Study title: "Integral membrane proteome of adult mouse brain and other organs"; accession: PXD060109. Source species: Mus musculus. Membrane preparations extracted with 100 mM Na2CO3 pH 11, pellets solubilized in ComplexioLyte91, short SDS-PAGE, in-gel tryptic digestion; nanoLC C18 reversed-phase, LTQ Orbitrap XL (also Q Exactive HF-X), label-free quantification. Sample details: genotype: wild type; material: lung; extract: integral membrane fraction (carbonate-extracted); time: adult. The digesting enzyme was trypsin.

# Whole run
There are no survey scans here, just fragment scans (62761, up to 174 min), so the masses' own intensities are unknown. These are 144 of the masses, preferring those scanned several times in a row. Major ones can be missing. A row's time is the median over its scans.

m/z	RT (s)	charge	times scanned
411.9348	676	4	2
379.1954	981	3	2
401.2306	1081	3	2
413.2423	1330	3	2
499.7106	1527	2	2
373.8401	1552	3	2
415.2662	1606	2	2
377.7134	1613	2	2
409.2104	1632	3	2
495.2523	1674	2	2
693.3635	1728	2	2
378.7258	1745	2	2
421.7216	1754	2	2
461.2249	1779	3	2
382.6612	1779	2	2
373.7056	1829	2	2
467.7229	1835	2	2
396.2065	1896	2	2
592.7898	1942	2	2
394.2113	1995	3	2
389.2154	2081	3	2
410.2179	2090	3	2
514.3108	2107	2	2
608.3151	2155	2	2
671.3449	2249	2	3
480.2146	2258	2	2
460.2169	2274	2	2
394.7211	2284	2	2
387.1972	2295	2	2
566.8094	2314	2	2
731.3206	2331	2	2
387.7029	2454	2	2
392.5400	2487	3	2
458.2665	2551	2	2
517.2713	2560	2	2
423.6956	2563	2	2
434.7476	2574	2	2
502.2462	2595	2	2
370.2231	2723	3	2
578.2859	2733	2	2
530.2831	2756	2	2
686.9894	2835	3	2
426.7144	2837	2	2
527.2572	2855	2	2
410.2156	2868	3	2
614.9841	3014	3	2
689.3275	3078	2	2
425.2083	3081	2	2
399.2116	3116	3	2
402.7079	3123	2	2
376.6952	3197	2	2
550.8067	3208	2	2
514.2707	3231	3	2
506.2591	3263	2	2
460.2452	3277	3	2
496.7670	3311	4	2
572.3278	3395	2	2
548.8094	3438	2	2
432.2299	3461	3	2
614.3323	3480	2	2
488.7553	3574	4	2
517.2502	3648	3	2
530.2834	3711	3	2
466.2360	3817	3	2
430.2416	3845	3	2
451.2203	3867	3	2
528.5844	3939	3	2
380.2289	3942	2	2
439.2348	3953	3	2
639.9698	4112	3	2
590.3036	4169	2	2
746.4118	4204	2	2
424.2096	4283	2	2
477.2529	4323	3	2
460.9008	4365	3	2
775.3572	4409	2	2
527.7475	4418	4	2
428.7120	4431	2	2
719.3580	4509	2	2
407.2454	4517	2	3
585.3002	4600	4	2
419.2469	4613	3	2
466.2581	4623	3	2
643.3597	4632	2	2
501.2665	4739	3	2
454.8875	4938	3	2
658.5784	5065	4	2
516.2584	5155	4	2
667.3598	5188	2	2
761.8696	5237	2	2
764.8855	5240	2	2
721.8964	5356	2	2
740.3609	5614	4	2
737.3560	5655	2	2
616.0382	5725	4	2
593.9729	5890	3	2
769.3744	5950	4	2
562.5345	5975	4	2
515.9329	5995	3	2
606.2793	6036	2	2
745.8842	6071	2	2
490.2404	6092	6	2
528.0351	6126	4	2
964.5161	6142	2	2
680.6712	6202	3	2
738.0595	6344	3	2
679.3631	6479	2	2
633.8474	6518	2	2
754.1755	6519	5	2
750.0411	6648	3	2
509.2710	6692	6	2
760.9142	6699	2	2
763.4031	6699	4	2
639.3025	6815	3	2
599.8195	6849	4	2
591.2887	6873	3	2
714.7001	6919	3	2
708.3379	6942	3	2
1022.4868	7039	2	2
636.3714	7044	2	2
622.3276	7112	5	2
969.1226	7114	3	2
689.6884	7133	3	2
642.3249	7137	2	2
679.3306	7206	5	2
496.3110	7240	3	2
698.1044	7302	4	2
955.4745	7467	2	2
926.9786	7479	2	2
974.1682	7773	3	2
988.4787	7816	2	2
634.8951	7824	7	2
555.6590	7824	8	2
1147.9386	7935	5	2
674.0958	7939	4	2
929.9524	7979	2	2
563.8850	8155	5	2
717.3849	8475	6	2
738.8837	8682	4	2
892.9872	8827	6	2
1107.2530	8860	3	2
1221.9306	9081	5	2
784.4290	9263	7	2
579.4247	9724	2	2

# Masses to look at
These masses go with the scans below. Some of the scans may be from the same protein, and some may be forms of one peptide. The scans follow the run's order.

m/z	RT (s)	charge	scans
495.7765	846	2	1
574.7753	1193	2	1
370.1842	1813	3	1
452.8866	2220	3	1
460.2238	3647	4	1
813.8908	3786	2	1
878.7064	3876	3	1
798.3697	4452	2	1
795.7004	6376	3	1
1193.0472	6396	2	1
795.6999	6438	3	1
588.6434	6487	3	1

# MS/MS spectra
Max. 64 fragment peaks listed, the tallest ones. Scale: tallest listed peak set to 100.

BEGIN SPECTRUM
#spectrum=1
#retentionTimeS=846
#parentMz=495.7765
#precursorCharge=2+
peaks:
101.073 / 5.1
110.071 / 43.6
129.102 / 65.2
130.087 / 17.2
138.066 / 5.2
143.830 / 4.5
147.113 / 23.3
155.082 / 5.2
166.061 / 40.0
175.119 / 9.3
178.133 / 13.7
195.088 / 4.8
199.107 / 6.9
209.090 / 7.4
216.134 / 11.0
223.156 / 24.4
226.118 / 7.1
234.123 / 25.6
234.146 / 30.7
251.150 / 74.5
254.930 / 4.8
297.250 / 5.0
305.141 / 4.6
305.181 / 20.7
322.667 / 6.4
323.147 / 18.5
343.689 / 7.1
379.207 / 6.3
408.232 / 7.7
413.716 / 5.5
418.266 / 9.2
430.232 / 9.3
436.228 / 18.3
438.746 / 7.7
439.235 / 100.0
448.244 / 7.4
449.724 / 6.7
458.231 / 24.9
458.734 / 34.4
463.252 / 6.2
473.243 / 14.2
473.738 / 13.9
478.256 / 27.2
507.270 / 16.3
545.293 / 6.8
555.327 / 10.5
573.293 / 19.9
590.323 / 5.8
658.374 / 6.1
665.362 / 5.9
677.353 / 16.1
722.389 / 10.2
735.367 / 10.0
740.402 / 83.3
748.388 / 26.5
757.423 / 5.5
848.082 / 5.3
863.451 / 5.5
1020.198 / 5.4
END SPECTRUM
Hits:
* LHGQHLASK (prob. 0.99)
Labelled peaks:
imm(H)	110.071
y1-H2O	129.102
y1-NH3	130.087
y1	147.113
internal HG	195.088
y2-H2O	216.134
a2	223.156
y2	234.146
b2	251.150
y3	305.181
internal HGQ	323.147
b6++	343.689
b7++	379.207
a4	408.232
b8-H2O++	413.716
y4	418.266
y8-H2O++	430.232
b4	436.228
y8++	439.235
a5	545.293
y5	555.327
b5	573.293
y6-H2O	665.362
y7-H2O	722.389
y7	740.402

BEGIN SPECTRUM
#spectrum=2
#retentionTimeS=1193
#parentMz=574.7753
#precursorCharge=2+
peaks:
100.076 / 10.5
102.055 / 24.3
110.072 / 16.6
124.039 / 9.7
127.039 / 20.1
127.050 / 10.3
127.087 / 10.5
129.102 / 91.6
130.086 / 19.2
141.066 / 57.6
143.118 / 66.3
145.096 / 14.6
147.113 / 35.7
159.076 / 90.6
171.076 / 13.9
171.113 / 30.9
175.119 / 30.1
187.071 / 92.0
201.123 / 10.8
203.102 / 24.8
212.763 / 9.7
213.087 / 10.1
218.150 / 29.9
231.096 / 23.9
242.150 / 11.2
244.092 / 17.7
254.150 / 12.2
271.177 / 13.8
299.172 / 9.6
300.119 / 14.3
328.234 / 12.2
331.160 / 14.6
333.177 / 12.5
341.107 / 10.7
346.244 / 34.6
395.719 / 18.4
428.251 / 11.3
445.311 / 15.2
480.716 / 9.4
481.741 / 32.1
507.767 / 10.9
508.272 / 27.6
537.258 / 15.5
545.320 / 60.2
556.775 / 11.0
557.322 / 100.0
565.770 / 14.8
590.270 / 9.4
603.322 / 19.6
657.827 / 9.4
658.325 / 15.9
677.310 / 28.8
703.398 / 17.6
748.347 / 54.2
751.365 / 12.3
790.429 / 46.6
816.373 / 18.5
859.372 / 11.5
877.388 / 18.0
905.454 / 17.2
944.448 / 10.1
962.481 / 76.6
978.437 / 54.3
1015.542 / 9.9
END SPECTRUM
Hits:
* AVTEASEQGEK (prob. 0.99)
Labelled peaks:
imm(E)	102.055
y1-H2O	129.102
y1-NH3	130.086
a2	143.118
y1	147.113
b2	171.113
b3-H2O	254.150
y3	333.177
y9-H2O++	480.716
prec-H2O++	565.770
y6	677.310
y7	748.347
b8	816.373
y8-H2O	859.372
y8	877.388
y9	978.437

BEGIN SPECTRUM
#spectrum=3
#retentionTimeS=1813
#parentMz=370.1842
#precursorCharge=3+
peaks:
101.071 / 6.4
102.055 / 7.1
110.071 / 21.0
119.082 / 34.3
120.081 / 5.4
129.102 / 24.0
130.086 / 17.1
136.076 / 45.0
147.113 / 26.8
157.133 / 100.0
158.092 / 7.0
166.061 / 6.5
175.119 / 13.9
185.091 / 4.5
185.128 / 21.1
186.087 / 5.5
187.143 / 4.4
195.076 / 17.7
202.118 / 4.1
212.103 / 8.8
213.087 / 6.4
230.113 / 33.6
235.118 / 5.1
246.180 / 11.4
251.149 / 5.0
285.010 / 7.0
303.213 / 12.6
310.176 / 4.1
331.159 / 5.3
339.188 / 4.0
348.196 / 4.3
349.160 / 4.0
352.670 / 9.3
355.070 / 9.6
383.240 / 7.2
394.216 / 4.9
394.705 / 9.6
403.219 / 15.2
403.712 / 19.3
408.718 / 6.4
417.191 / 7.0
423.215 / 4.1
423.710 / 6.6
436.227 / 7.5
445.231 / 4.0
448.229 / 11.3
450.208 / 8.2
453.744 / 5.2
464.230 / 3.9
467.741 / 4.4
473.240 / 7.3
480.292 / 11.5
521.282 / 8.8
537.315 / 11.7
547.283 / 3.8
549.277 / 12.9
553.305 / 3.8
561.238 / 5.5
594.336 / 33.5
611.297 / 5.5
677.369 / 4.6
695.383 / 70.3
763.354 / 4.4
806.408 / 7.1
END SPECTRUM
Hits:
* ITN(-17.03)FTTSWR (prob. 0.30)
* LSSTSDIEEK (prob. 0.10)
* something else (prob. 0.60)
Labelled peaks (best match):
imm(F)	120.081
y1-NH3	158.092
y1	175.119
a2	187.143
y3	448.229
y4	549.277

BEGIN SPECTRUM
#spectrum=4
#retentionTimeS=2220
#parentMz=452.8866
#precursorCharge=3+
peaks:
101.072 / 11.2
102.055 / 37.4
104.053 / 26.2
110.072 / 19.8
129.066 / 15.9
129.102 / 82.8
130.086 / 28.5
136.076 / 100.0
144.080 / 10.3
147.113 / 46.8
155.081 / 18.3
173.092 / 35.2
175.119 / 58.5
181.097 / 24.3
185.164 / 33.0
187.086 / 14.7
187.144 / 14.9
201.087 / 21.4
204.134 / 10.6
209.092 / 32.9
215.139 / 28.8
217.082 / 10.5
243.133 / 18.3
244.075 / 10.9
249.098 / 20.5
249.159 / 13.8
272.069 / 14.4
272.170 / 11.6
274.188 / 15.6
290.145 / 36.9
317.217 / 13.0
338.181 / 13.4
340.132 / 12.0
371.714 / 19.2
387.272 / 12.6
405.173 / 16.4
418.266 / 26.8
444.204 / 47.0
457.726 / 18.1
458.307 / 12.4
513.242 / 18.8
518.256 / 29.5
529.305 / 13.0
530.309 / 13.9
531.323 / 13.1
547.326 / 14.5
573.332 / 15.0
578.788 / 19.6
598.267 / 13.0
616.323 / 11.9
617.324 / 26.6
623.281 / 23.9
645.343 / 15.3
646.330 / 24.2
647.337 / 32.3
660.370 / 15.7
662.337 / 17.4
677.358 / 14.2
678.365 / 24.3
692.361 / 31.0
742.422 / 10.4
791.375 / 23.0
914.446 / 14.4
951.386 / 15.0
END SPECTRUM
Hits:
* AELEYKC(+57.02)ASSAK (prob. 0.90)
Labelled peaks:
imm(E)	102.055
y1-H2O	129.102
y1-NH3	130.086
imm(Y)	136.076
y1	147.113
a2	173.092
b2	201.087
y8++	457.726
y9-H2O++	513.242
y10++	578.788
y6	623.281
y8	914.446

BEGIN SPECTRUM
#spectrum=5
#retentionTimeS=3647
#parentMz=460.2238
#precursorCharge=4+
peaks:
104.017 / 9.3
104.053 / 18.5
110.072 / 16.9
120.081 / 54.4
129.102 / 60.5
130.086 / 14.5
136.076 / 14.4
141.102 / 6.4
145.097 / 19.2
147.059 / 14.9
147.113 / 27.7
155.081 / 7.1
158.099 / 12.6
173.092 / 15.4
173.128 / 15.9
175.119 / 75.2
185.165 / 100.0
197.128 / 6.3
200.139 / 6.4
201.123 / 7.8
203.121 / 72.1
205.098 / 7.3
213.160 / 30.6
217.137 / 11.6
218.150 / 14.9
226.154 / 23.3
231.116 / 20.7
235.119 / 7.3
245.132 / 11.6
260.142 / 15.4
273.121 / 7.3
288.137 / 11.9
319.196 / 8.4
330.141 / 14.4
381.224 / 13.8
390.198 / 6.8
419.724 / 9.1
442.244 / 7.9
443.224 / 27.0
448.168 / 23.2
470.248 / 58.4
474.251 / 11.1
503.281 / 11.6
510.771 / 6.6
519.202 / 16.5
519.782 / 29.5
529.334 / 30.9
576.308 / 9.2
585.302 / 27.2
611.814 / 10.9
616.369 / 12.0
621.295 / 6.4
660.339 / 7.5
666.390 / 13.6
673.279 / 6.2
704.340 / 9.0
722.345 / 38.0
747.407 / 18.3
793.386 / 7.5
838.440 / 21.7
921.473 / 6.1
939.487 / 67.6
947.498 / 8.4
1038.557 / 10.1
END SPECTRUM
Hits:
* C(+71.04)IC(+57.02)APGFAPKPDEPHK (prob. 0.70)
* something else (prob. 0.30)
Labelled peaks:
imm(H)	110.072
imm(F)	120.081
y1-H2O	129.102
y1-NH3	130.086
a1	147.059
y1	147.113
a2	260.142
b2	288.137
y3	381.224
b3	448.168
y8++	474.251
b4	519.202
y11++	611.814
y12++	660.339
b6	673.279
y6-H2O	704.340
y6	722.345
y8	947.498

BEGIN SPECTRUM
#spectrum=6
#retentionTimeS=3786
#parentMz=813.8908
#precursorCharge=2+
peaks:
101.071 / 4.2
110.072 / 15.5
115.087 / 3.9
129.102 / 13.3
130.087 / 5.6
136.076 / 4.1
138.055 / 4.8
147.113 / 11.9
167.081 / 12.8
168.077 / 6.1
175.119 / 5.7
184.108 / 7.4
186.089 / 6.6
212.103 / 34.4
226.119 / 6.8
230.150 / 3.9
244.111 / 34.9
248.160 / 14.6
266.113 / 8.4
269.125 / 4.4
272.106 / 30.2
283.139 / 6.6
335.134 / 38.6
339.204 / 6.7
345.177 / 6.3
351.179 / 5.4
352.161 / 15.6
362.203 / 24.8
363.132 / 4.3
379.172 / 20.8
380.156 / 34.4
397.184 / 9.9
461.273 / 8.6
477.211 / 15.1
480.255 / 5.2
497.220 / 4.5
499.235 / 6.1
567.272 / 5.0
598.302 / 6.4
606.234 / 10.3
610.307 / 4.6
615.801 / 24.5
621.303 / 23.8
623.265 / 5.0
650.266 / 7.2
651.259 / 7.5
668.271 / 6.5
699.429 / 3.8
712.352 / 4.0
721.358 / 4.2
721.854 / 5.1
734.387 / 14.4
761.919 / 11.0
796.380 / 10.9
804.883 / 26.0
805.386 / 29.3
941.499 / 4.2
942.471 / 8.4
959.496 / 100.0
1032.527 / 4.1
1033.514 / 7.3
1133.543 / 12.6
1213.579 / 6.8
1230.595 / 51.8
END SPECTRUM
Hits:
* QGPNPC(+71.04)PQLC(+57.02)VNTK (prob. 0.90)
Labelled peaks:
a1	101.071
y1-H2O	129.102
y1-NH3	130.087
y1	147.113
b2-H2O	168.077
internal PN-CO	184.108
b2	186.089
internal PN	212.103
internal PQ	226.119
y2-H2O	230.150
internal PC(+71.04)-CO	244.111
y2	248.160
b3-NH3	266.113
internal GPN	269.125
internal PC(+71.04)	272.106
b3	283.139
internal PQL	339.204
y3-NH3	345.177
y3	362.203
b4-H2O	379.172
b4-NH3	380.156
b4	397.184
y4	461.273
b5-NH3	477.211
y8++	480.255
internal PC(+71.04)PQ	497.220
internal PQLC(+57.02)	499.235
y9++	567.272
internal PQLC(+57.02)V	598.302
y10++	615.801
y5	621.303
b6-H2O	650.266
b6-NH3	651.259
b6	668.271
y12-H2O++	712.352
y12++	721.358
y12++ M+1	721.854
y6	734.387
prec-H2O++	804.883
prec-NH3++	805.386
y8-H2O	941.499
y8-NH3	942.471
y8	959.496
y9	1133.543
y10-NH3	1213.579
y10	1230.595

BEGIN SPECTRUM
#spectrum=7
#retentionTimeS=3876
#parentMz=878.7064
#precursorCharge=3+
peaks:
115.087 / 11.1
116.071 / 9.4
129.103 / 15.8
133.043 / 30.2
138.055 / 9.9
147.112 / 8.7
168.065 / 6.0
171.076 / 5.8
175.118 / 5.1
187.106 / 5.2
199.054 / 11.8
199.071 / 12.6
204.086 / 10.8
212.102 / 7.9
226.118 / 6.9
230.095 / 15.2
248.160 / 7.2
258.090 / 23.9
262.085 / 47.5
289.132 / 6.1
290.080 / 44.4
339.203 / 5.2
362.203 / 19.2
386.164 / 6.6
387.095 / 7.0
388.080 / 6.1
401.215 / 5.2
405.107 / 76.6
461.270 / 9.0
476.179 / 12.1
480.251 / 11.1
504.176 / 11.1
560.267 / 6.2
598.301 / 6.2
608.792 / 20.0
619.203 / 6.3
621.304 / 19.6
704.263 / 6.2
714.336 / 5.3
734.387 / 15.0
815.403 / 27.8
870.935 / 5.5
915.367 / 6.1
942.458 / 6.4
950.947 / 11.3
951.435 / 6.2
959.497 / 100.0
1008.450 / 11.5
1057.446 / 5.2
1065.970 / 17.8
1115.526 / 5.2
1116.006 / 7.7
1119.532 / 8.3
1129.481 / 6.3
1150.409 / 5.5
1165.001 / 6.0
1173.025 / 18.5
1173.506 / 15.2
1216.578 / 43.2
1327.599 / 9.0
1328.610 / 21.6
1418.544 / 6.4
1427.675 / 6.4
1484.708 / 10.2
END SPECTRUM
Relative to scan 6, this peptide measures about 1007.33 Da heavier. The peaks in common include scan 6's y1, y2, y3, y4, y5, y6, y8 and y8++.
Hits:
* C(+57.02)EDVDDC(+57.02)KQGPNPC(+57.02)PQLC(+57.02)VNTK (prob. 0.99)
Labelled peaks:
y2-NH3++	116.071
y1-H2O	129.103
a1	133.043
y1	147.112
internal PN	212.102
internal PQ	226.118
internal PC(+57.02)-CO	230.095
y2	248.160
internal PC(+57.02)	258.090
a2	262.085
internal C(+57.02)K	289.132
b2	290.080
internal PQL	339.203
y3	362.203
b3-H2O	387.095
b3	405.107
y4	461.270
a4	476.179
y8++	480.251
b4	504.176
y9++	560.267
internal PQLC(+57.02)V	598.301
y10++	608.792
b5	619.203
y5	621.304
y12++	714.336
y6	734.387
y15++	870.935
y8-NH3	942.458
y16++	950.947
y8	959.497
y17++	1008.450
y18-NH3++	1057.446
y18++	1065.970
y9	1119.532
b9	1150.409
y20++	1173.025
y10	1216.578
b12	1418.544
y12	1427.675
y13	1484.708

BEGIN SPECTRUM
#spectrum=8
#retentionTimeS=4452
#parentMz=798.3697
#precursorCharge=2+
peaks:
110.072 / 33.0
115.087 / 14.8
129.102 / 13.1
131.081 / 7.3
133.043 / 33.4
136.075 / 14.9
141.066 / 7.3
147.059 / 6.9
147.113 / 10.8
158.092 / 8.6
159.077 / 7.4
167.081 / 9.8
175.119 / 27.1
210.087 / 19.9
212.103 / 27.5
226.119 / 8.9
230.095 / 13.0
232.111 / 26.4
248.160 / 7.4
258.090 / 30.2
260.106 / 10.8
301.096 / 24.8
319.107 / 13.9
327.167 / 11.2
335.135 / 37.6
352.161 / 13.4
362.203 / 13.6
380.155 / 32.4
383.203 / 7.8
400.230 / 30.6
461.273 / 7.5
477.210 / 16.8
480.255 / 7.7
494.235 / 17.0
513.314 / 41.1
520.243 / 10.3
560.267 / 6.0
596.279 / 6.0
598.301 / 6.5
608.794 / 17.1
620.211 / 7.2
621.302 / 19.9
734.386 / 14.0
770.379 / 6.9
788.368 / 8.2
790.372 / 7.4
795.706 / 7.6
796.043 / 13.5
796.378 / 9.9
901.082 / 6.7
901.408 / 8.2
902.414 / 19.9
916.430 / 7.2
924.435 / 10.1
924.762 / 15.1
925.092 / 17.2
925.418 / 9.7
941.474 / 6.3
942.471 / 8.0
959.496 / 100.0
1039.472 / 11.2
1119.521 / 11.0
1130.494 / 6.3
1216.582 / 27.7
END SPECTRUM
Relative to scan 6, the neutral mass is about 31.04 Da lighter. Shared peaks include that scan's y1, y2, y3, y4, y5, y6, y8 and y8++.
Hits:
* (-17.03)-QGPNPC(+57.02)PQLC(+57.02)VNTK (prob. 0.99)
Labelled peaks:
y1-H2O	129.102
imm(C(cam))	133.043
a2	141.066
y1	147.113
y2	248.160
a4	352.161
y3	362.203
b4	380.155
y4	461.273
b5	477.210
y8++	480.255
y9++	560.267
internal PQLC(+57.02)V	598.301
y10++	608.794
b6-NH3	620.211
y5	621.302
y6	734.386
y8-NH3	942.471
y8	959.496
y9	1119.521
y10	1216.582

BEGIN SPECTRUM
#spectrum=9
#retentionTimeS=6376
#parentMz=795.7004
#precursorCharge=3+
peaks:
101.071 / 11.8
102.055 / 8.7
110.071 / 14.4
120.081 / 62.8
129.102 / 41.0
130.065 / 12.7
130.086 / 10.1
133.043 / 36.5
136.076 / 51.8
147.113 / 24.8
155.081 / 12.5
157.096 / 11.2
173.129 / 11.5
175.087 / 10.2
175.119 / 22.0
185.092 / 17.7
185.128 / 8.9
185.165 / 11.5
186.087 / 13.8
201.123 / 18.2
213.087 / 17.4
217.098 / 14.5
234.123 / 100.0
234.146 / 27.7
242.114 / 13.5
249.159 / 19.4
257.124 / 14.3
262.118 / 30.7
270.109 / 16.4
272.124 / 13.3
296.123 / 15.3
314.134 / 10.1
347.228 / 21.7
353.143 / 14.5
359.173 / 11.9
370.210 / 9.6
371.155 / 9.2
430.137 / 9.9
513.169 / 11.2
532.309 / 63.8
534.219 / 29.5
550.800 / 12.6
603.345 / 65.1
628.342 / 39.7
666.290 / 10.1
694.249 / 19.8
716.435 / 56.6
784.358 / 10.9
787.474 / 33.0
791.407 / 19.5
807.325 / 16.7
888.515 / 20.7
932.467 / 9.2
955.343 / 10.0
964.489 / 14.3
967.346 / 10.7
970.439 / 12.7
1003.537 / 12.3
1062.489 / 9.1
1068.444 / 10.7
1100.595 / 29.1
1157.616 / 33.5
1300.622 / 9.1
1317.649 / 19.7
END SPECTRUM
Hits:
* NFPGSYEC(+57.02)IC(+57.02)GPDTALAGQISK (prob. 0.99)
Labelled peaks:
imm(Q)	101.071
imm(E)	102.055
imm(F)	120.081
y1-H2O	129.102
y1-NH3	130.086
imm(C(cam))	133.043
imm(Y)	136.076
y1	147.113
internal PG	155.081
internal IS-CO	173.129
internal PD-CO	185.092
internal AL	185.128
internal GQ	186.087
internal IS	201.123
internal PD	213.087
a2	234.123
y2	234.146
internal PGS	242.114
internal AGQ	257.124
b2	262.118
internal GPD	270.109
internal PDT-H2O	296.123
internal PDT	314.134
y3	347.228
b3	359.173
internal LAGQ	370.210
internal GPDT	371.155
internal C(+57.02)GPD	430.137
y5	532.309
internal PGSYE	534.219
y11++	550.800
y6	603.345
b6	666.290
internal PGSYEC(+57.02)	694.249
y7	716.435
y8	787.474
y9	888.515
y10	1003.537
y20++	1062.489
b9	1068.444
y11	1100.595
y12	1157.616
y13-NH3	1300.622
y13	1317.649

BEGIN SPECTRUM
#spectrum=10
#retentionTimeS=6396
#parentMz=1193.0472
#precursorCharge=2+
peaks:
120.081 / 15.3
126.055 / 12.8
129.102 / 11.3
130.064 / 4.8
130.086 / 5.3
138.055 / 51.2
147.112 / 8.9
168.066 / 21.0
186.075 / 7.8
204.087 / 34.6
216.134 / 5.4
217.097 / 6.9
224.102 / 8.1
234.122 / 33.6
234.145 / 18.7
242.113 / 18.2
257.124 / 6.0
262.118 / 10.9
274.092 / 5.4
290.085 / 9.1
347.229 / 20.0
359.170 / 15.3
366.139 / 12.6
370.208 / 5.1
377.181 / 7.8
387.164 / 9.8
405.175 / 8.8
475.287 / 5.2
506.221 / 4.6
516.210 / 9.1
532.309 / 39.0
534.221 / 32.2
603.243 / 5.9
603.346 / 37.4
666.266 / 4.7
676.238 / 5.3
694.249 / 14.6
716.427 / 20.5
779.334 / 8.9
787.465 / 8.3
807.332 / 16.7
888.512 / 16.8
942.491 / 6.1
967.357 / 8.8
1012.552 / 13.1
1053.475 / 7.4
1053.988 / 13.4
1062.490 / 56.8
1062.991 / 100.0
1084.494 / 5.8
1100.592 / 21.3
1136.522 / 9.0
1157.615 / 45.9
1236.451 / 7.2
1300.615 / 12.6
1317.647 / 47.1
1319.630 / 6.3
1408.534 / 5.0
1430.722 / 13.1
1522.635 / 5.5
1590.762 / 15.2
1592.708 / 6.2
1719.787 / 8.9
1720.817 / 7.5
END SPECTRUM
The same neutral mass as scan 9, at another charge and at about the same time. Shared peaks include scan 9's y6, y7, y8, y9, y11, y12, y13 and y20++.
Hits:
* NFPGSYEC(+57.02)IC(+57.02)GPDTALAGQISK (prob. 0.99)
Labelled peaks:
imm(F)	120.081
y1-H2O	129.102
y1-NH3	130.086
y1	147.112
y2-H2O	216.134
internal PGS-H2O	224.102
a2	234.122
y2	234.145
internal PGS	242.113
internal AGQ	257.124
b2	262.118
y3	347.229
b3	359.170
internal LAGQ	370.208
internal PGSY	405.175
y4	475.287
y5	532.309
internal PGSYE	534.221
y6	603.346
internal PGSYEC(+57.02)	694.249
y7	716.427
y8	787.465
y9	888.512
y20-H2O++	1053.475
y20-NH3++	1053.988
y20++	1062.490
y20++ M+1	1062.991
y11	1100.592
y12	1157.615
y13-NH3	1300.615
y13	1317.647
y14	1430.722
y15	1590.762
y16	1719.787

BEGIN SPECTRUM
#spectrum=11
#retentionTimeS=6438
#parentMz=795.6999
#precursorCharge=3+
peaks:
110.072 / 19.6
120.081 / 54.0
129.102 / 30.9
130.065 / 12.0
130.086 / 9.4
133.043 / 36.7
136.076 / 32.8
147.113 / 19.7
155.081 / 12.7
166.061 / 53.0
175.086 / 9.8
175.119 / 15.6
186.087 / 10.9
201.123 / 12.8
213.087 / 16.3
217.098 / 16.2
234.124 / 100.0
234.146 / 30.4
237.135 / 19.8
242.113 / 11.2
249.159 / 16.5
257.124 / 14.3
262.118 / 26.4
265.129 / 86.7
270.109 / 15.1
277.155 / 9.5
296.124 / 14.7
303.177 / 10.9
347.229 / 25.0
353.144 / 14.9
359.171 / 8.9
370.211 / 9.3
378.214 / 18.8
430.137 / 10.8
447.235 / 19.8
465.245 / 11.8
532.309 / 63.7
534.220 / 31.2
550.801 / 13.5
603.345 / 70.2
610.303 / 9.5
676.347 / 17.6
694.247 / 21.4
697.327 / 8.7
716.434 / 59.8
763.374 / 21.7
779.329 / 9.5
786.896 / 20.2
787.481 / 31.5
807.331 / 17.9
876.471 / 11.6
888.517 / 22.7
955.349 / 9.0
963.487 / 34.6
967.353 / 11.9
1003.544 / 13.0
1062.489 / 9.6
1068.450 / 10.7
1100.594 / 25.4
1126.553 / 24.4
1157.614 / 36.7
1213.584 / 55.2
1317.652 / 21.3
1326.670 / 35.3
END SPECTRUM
Same precursor as scan 9. Shared peaks include scan 9's y7, y9, y10, y11, y11++, y12, y13 and y20++.
Hits:
* NFPGSYEC(+57.02)IC(+57.02)GPDTALAGQISK (prob. 0.99)
Labelled peaks:
imm(F)	120.081
y1-H2O	129.102
y1-NH3	130.086
imm(C(cam))	133.043
imm(Y)	136.076
y1	147.113
internal PG	155.081
internal GQ	186.087
internal IS	201.123
internal PD	213.087
a2	234.124
y2	234.146
internal PGS	242.113
internal AGQ	257.124
b2	262.118
internal GPD	270.109
y3	347.229
b3	359.171
internal LAGQ	370.211
internal C(+57.02)GPD	430.137
y5	532.309
internal PGSYE	534.220
y11++	550.801
y6	603.345
internal PGSYEC(+57.02)	694.247
y7	716.434
y9	888.517
y10	1003.544
y20++	1062.489
b9	1068.450
y11	1100.594
y12	1157.614
y13	1317.652

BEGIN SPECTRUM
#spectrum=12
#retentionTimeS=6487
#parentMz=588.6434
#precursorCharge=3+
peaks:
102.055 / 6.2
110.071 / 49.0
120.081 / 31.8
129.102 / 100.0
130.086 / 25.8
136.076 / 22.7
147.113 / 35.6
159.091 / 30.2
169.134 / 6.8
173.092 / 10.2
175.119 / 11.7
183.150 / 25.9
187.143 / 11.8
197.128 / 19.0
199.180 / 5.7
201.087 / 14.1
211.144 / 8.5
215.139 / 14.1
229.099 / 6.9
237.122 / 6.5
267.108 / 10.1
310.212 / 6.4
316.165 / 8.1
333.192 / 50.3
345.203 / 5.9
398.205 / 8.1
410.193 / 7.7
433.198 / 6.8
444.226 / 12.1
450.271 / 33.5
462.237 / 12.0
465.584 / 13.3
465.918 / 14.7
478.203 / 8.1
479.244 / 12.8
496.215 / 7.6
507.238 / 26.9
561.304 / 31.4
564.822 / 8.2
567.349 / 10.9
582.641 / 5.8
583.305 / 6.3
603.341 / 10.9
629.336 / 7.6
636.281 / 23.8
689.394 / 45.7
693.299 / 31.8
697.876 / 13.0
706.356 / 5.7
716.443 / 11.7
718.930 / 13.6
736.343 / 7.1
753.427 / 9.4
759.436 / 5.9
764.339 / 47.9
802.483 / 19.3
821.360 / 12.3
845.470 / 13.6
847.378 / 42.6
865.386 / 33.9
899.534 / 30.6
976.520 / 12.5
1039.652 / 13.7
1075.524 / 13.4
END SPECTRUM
Hits: unknown

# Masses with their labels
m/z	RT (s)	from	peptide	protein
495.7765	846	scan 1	LHGQHLASK	Tor3a
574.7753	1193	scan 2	AVTEASEQGEK	Ehbp1
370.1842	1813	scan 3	ITN(-17.03)FTTSWR (only a guess)	Ehbp1 (or a close relative), if the peptide is right
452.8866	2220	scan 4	AELEYKC(+57.02)ASSAK	Thbd
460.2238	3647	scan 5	C(+71.04)IC(+57.02)APGFAPKPDEPHK (uncertain)	Thbd, if the peptide is right
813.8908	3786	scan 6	QGPNPC(+71.04)PQLC(+57.02)VNTK	Thbd
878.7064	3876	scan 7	C(+57.02)EDVDDC(+57.02)KQGPNPC(+57.02)PQLC(+57.02)VNTK	Thbd
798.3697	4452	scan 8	(-17.03)-QGPNPC(+57.02)PQLC(+57.02)VNTK	Thbd
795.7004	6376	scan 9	NFPGSYEC(+57.02)IC(+57.02)GPDTALAGQISK	Thbd
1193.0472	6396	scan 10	NFPGSYEC(+57.02)IC(+57.02)GPDTALAGQISK	Thbd
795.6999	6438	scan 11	NFPGSYEC(+57.02)IC(+57.02)GPDTALAGQISK	Thbd
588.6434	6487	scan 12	unknown	-

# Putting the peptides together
- Scans 4, 6, 7, 8, 9, 10 and 11: 4 peptides of Thrombomodulin (Thbd, P15306). These scans cover residues 322-343, 456-477 and 550-561 of its 577 residues. Scan 5 may belong here too.